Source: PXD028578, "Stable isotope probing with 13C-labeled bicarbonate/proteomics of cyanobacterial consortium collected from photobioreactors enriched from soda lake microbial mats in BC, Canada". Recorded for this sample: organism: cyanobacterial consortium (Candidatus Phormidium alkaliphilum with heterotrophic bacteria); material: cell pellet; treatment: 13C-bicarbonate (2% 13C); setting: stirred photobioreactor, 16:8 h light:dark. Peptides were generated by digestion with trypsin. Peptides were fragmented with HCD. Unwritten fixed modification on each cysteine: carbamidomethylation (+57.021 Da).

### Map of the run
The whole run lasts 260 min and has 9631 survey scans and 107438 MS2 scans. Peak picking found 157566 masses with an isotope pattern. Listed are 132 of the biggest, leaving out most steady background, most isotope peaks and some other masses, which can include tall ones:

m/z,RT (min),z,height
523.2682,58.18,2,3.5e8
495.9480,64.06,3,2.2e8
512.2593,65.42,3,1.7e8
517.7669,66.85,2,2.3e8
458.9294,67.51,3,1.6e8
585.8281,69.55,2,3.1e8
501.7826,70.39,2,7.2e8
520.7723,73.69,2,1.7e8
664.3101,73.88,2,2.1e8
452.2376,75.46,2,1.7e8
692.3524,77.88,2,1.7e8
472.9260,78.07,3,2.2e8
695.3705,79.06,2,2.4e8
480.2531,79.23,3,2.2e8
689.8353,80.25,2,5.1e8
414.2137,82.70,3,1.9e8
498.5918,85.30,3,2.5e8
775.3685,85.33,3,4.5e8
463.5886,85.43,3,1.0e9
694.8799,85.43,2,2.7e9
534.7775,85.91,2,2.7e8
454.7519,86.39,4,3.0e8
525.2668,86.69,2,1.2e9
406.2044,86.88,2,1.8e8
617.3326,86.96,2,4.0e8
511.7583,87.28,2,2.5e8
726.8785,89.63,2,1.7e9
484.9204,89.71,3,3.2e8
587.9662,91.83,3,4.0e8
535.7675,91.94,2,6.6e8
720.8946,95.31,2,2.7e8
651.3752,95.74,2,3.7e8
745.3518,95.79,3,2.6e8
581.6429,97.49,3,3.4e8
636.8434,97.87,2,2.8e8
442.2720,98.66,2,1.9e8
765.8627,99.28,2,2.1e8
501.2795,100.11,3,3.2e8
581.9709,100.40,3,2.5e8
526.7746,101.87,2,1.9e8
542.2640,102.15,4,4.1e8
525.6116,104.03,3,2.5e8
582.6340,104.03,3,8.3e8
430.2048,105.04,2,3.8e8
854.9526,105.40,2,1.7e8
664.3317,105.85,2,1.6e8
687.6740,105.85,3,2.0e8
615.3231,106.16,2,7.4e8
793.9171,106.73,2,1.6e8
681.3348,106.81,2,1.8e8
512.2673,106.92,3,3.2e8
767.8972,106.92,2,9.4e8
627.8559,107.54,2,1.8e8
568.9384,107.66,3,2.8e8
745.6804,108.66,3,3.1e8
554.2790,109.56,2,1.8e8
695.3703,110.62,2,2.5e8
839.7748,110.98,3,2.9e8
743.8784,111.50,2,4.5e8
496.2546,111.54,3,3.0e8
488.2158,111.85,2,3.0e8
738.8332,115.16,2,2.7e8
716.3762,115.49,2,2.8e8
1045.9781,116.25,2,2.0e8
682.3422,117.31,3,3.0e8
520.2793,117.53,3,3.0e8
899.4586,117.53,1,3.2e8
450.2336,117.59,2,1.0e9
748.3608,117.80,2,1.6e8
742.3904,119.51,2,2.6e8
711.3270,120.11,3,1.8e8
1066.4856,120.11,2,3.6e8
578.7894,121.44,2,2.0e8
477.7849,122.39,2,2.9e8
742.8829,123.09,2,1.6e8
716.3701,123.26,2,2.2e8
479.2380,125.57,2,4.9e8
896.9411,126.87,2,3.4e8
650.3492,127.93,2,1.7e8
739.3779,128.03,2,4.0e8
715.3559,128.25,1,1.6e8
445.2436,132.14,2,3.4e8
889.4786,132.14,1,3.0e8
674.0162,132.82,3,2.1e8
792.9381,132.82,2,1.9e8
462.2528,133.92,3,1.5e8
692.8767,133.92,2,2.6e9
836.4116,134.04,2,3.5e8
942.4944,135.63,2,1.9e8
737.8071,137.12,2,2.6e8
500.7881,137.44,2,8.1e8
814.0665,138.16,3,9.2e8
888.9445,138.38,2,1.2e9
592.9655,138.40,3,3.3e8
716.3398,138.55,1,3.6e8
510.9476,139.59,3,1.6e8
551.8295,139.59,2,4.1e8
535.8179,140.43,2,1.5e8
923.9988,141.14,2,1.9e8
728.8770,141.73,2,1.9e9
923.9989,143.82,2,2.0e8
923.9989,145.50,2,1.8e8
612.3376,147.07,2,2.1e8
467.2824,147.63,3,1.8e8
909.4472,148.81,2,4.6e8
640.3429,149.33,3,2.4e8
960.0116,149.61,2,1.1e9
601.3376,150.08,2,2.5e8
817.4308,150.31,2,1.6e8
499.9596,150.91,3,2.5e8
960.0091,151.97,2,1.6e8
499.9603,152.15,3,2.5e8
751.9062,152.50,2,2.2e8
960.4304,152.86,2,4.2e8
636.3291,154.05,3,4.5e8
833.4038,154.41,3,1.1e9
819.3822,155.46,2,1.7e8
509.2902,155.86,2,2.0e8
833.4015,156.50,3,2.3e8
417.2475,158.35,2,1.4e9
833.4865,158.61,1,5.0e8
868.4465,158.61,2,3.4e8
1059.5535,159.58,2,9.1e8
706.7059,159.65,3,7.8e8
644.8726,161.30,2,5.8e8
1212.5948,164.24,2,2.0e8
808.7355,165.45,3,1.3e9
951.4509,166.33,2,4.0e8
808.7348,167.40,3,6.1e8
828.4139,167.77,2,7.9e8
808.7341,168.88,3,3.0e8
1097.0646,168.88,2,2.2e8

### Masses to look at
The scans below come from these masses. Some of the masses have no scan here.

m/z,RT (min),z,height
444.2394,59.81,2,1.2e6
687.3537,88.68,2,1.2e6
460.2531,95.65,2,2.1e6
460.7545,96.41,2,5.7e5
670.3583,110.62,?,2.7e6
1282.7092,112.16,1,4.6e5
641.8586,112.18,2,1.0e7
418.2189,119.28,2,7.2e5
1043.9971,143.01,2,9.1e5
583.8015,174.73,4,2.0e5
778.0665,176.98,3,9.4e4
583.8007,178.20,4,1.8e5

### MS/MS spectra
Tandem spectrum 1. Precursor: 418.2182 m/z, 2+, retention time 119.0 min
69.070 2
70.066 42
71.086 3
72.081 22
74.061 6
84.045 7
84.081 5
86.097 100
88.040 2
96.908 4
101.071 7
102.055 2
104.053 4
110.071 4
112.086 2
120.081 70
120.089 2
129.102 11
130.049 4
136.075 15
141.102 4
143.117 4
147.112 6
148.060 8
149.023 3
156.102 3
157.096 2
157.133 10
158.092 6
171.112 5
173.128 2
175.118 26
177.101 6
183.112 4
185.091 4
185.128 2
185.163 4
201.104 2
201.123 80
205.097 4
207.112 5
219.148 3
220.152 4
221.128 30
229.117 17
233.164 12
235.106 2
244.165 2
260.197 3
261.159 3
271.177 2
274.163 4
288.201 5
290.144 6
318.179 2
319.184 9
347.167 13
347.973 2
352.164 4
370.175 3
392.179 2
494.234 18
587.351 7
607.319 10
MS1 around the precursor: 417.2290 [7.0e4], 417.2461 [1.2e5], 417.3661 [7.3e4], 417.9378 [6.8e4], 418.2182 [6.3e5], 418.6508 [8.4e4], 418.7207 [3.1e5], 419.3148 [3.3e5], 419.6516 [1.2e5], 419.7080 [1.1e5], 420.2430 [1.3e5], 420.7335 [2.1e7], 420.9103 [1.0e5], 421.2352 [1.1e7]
ID: DILFGDR
P(correct): 0.80
Other possibilities: DLIFGDR (confidence 0.15)
Interpreted peaks (first sequence): 86.097 is L/I immonium; 88.040 is a1; 112.086 is R-NH3 immonium; 120.081 is F immonium; 158.092 is y1-NH3; 175.118 is y1; 177.101 is internal FG-CO; 201.123 is a2; 205.097 is internal FG; 229.117 is b2; 233.164 is internal LF-CO; 261.159 is internal LF; 290.144 is y2; 318.179 is internal LFG; 347.167 is y3; 494.234 is y4; 607.319 is y5

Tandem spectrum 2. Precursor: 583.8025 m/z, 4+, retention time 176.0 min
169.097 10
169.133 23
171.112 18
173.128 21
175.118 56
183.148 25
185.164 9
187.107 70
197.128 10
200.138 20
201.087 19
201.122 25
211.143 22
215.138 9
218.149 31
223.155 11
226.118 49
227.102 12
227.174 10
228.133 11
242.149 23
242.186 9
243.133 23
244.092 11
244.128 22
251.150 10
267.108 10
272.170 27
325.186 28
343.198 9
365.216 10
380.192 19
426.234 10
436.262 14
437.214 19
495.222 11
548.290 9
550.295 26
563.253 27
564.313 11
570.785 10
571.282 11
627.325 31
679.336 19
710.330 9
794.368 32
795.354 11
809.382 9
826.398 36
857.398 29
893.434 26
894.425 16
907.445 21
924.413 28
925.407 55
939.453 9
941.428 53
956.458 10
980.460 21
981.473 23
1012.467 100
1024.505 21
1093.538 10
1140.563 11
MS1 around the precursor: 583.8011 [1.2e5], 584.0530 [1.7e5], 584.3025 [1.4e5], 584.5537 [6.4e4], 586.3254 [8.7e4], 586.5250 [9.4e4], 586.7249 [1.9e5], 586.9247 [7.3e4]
ID: VSVGLEHIEDIKADFDQAFAK
P(correct): 0.98
Other possibilities: none close
Interpreted peaks: 169.097 is b2-H2O; 187.107 is b2; 200.138 is y2-H2O; 201.122 is y2-NH3; 218.149 is y2; 226.118 is internal SVG-H2O; 244.128 is internal SVG; 325.186 is b4-H2O; 343.198 is b4; 365.216 is y3; 380.192 is internal LEH; 437.214 is internal GLEH; 564.313 is y5; 570.785 is y10++; 571.282 is y10++ isotope; 627.325 is y11++; 679.336 is y6; 809.382 is y7-NH3; 826.398 is y7; 924.413 is y8-NH3; 941.428 is y8; 1012.467 is y9; 1093.538 is b20++; 1140.563 is y10

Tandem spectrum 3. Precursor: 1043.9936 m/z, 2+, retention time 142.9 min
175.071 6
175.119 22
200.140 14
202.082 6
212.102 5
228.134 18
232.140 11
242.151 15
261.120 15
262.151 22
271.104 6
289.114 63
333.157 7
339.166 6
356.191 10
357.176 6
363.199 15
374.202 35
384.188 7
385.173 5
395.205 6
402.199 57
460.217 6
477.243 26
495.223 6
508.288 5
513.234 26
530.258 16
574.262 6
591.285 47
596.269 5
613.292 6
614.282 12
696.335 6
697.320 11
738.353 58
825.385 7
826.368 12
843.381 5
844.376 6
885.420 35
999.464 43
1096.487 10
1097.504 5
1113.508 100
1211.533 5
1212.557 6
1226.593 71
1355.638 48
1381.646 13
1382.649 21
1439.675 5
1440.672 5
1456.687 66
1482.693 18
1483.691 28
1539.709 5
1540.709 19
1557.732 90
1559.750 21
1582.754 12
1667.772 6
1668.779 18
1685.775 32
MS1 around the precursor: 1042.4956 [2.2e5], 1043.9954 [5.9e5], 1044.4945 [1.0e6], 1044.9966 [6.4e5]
ID: TAFGQVTGLEDNTEDIYGR selected as M+1
P(correct): 0.75
Other possibilities: none close
Interpreted peaks: 175.119 is y1; 232.140 is y2; 395.205 is y3; 508.288 is y4; 1211.533 is y10; 1381.646 is y12; 1382.649 is y12 isotope; 1482.693 is y13; 1483.691 is y13 isotope

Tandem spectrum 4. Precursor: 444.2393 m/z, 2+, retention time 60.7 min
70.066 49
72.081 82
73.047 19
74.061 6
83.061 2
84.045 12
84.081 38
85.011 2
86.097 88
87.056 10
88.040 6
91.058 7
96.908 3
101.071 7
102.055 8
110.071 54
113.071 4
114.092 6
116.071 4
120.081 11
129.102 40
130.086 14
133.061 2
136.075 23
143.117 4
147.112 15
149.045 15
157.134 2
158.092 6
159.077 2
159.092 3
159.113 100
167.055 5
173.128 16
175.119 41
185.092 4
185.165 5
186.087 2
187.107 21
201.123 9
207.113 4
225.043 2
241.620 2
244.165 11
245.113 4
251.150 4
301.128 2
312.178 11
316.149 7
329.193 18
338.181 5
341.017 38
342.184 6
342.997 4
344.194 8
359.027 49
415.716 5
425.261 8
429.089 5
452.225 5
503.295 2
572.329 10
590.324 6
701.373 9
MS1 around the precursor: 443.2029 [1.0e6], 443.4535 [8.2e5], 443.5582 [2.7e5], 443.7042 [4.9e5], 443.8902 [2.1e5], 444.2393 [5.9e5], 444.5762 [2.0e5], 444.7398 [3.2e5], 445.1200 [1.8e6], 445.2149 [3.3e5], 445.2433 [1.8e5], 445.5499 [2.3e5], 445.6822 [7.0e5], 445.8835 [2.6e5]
ID: SVFEHLR
P(correct): 0.55
Other possibilities: none close
Interpreted peaks: 72.081 is V immonium; 84.045 is E-H2O immonium; 86.097 is L/I immonium; 102.055 is E immonium; 110.071 is H immonium; 120.081 is F immonium; 158.092 is y1-NH3; 159.113 is a2; 175.119 is y1; 187.107 is b2; 251.150 is internal HL; 342.184 is y5-H2O++; 425.261 is y3; 701.373 is y5

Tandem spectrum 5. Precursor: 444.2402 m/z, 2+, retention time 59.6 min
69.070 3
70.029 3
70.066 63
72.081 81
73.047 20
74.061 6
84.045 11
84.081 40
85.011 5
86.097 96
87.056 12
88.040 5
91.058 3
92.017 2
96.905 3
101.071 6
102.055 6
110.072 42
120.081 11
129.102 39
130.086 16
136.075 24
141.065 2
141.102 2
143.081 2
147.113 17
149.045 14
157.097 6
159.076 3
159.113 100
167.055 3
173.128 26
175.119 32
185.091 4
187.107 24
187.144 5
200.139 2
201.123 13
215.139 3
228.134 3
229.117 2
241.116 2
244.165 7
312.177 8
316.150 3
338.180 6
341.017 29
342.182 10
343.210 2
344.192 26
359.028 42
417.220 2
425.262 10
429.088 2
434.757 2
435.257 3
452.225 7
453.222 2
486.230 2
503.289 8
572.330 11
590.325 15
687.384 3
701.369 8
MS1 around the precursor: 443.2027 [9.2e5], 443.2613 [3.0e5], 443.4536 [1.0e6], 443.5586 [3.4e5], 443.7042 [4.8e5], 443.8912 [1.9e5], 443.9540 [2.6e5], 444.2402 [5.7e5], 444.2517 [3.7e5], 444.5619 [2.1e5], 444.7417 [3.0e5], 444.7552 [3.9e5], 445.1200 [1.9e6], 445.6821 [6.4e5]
ID: SVFEHLR
P(correct): 0.50
Other possibilities: none close
Interpreted peaks: 72.081 is V immonium; 84.045 is E-H2O immonium; 86.097 is L/I immonium; 102.055 is E immonium; 110.072 is H immonium; 120.081 is F immonium; 159.113 is a2; 175.119 is y1; 187.107 is b2; 342.182 is y5-H2O++; 425.262 is y3; 701.369 is y5

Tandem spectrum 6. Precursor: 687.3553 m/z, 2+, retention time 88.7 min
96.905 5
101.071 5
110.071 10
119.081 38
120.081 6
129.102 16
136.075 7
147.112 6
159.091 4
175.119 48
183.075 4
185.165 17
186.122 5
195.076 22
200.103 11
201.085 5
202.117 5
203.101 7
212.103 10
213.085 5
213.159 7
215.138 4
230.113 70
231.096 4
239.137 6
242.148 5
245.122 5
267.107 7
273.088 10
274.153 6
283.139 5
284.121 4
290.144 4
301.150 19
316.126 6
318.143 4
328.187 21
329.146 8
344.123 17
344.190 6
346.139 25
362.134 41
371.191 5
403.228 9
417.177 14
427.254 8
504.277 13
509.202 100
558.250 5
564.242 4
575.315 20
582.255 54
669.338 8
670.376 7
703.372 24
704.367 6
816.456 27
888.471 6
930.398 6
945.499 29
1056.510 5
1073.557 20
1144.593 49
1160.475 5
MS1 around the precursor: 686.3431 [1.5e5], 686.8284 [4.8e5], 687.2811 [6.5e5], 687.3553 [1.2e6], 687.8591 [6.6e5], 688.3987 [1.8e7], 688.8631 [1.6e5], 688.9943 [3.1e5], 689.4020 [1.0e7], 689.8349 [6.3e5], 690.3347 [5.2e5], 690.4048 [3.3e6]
ID: TQAQELQATLDR
P(correct): 0.99
Other possibilities: none close
Interpreted peaks: 101.071 is Q immonium; 175.119 is y1; 202.117 is a2; 212.103 is b2-H2O; 213.085 is b2-NH3; 230.113 is b2; 283.139 is b3-H2O; 284.121 is b3-NH3; 290.144 is y2; 301.150 is b3; 329.146 is internal AQE; 371.191 is internal QEL; 403.228 is y3; 504.277 is y4; 558.250 is b5; 575.315 is y5; 703.372 is y6; 816.456 is y7; 945.499 is y8; 1073.557 is y9; 1144.593 is y10

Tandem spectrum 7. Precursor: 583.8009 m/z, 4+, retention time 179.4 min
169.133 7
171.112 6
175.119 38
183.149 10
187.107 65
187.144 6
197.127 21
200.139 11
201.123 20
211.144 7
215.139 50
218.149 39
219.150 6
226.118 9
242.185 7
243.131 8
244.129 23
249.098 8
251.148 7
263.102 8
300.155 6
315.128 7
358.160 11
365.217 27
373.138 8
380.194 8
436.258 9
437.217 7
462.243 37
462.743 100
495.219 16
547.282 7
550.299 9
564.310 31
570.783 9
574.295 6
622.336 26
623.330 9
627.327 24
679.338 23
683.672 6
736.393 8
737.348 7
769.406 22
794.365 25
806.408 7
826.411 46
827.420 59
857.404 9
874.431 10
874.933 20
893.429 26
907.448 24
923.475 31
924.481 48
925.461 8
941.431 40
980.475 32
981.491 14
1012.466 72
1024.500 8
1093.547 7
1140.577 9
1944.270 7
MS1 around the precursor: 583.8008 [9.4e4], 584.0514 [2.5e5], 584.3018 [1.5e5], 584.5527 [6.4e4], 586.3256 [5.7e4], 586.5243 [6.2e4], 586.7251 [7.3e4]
Same precursor as scan 2, but 3 min later. Shared peaks include scan 2's y5, y6, y7, y8, y9, y10, y10++ and y11++.
ID: VSVGLEHIEDIKADFDQAFAK
P(correct): 0.98
Other possibilities: none close
Interpreted peaks: 187.107 is b2; 200.139 is y2-H2O; 201.123 is y2-NH3; 218.149 is y2; 226.118 is internal SVG-H2O; 244.129 is internal SVG; 300.155 is internal GLE; 315.128 is internal DQA; 358.160 is internal IED; 365.217 is y3; 380.194 is internal LEH; 436.258 is y4; 495.219 is internal HIED; 547.282 is y5-NH3; 564.310 is y5; 570.783 is y10++; 627.327 is y11++; 679.338 is y6; 826.411 is y7; 827.420 is b15++; 874.431 is y15++; 874.933 is y15++ isotope; 941.431 is y8; 1012.466 is y9; 1093.547 is b20++; 1140.577 is y10

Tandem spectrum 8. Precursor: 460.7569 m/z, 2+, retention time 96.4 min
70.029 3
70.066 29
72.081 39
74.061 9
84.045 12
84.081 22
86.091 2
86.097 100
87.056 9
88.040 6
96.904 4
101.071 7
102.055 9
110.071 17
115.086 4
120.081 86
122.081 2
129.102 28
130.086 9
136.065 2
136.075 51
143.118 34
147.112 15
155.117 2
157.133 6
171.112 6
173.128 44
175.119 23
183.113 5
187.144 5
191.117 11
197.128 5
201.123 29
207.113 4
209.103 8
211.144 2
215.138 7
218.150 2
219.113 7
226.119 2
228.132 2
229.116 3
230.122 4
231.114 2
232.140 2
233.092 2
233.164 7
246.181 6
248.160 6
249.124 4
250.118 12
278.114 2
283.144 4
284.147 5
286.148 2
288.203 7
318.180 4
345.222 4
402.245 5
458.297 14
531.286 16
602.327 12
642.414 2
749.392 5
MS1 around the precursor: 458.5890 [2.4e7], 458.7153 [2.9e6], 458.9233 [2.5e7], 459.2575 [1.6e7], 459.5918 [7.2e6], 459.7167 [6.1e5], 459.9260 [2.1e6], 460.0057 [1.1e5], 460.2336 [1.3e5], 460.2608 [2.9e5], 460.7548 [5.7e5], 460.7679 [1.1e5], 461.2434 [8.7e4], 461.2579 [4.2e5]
ID: GLFAEVQR selected as M+1
P(correct): 0.65
Other possibilities: none close
Interpreted peaks: 72.081 is V immonium; 84.045 is E-H2O immonium; 86.097 is L/I immonium; 101.071 is Q immonium; 102.055 is E immonium; 120.081 is F immonium; 143.118 is a2; 171.112 is b2; 175.119 is y1; 191.117 is internal FA-CO; 201.123 is internal EV-CO; 219.113 is internal FA; 228.132 is internal VQ; 229.116 is internal EV; 286.148 is y2-NH3; 318.180 is b3; 402.245 is y3; 531.286 is y4; 602.327 is y5; 749.392 is y6

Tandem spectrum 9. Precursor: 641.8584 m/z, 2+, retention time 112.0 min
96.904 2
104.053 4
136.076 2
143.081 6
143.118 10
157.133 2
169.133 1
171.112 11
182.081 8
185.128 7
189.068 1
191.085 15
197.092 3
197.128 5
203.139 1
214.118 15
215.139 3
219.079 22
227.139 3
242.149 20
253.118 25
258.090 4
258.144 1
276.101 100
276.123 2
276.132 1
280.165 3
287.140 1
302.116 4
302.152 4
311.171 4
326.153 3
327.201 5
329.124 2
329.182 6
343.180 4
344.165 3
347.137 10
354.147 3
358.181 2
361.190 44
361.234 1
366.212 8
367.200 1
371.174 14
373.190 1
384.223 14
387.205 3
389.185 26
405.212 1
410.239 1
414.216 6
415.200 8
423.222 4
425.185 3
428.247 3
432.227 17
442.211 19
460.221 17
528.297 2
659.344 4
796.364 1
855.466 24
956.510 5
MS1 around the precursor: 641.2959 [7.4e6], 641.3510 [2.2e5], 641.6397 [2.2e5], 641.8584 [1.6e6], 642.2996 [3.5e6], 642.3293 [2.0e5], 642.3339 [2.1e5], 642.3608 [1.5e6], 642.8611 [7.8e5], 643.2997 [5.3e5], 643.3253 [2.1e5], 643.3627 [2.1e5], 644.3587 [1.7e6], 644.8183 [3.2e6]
ID: VNLTPVAINEGR
P(correct): 0.90
Other possibilities: none close
Interpreted peaks: 197.092 is b2-NH3; 214.118 is b2; 327.201 is b3; 410.239 is b4-H2O; 428.247 is b4; 659.344 is y6; 855.466 is y8; 956.510 is y9

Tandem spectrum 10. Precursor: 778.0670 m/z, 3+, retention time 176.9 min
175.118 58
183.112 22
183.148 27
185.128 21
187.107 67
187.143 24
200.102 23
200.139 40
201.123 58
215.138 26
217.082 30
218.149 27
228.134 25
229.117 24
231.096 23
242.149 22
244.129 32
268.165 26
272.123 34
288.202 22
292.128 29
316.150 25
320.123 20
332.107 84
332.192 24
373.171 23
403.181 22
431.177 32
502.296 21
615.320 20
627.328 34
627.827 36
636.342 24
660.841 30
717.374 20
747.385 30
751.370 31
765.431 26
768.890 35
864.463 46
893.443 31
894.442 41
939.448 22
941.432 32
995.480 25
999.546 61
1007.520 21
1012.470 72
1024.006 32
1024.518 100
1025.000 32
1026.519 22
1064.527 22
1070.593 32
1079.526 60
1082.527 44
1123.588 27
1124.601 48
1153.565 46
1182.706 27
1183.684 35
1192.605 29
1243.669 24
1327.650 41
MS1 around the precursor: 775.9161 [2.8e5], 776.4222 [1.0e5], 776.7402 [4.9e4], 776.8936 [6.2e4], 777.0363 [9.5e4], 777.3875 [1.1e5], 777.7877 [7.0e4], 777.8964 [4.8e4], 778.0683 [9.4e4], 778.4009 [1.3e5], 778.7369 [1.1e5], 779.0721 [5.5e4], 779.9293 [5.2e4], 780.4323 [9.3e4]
The same neutral mass as scan 2, at another charge. The peaks in common include scan 2's b2, y2, y8, y9 and y11++.
ID: VSVGLEHIEDIKADFDQAFAK
P(correct): 0.90
Other possibilities: none close
Interpreted peaks: 183.112 is y3++; 187.107 is b2; 200.139 is y2-H2O; 201.123 is y2-NH3; 218.149 is y2; 244.129 is internal SVG; 268.165 is b3-H2O; 627.328 is y11++; 627.827 is y11++ isotope; 941.432 is y8; 1012.470 is y9; 1024.006 is y18++; 1064.527 is y19-H2O++; 1079.526 is b10; 1192.605 is b11

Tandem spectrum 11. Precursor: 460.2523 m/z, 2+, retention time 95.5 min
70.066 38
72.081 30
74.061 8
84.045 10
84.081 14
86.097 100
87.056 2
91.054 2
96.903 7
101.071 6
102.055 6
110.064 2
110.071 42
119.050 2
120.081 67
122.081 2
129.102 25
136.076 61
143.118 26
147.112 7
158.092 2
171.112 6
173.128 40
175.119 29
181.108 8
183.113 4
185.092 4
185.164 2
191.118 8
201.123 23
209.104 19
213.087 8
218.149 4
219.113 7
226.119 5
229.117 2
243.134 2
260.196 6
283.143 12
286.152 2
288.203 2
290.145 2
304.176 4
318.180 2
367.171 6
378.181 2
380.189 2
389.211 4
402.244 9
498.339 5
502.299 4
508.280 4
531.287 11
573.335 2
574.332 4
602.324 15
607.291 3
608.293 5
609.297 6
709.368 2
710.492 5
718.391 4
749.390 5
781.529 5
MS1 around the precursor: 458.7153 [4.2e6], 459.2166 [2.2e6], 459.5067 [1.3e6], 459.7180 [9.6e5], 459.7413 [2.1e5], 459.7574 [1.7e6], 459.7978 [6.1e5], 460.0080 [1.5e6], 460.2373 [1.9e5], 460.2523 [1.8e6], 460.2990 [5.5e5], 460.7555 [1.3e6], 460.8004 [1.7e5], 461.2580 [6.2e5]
ID: GLFAEVQR
P(correct): 0.99
Other possibilities: none close
Interpreted peaks: 72.081 is V immonium; 84.045 is E-H2O immonium; 86.097 is L/I immonium; 101.071 is Q immonium; 102.055 is E immonium; 120.081 is F immonium; 143.118 is a2; 158.092 is y1-NH3; 171.112 is b2; 175.119 is y1; 191.118 is internal FA-CO; 201.123 is internal EV-CO; 219.113 is internal FA; 229.117 is internal EV; 286.152 is y2-NH3; 318.180 is b3; 402.244 is y3; 531.287 is y4; 602.324 is y5; 749.390 is y6

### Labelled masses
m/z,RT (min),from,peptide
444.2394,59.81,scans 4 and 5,SVFEHLR (uncertain)
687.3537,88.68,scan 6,TQAQELQATLDR
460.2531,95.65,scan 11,GLFAEVQR
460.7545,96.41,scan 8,GLFAEVQR selected as M+1 (uncertain)
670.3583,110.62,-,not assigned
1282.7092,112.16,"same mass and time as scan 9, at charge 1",VNLTPVAINEGR
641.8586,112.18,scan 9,VNLTPVAINEGR
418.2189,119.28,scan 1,DILFGDR (I or L uncertain)
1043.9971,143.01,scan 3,TAFGQVTGLEDNTEDIYGR selected as M+1 (uncertain)
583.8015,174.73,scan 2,VSVGLEHIEDIKADFDQAFAK
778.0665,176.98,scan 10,VSVGLEHIEDIKADFDQAFAK
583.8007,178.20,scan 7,VSVGLEHIEDIKADFDQAFAK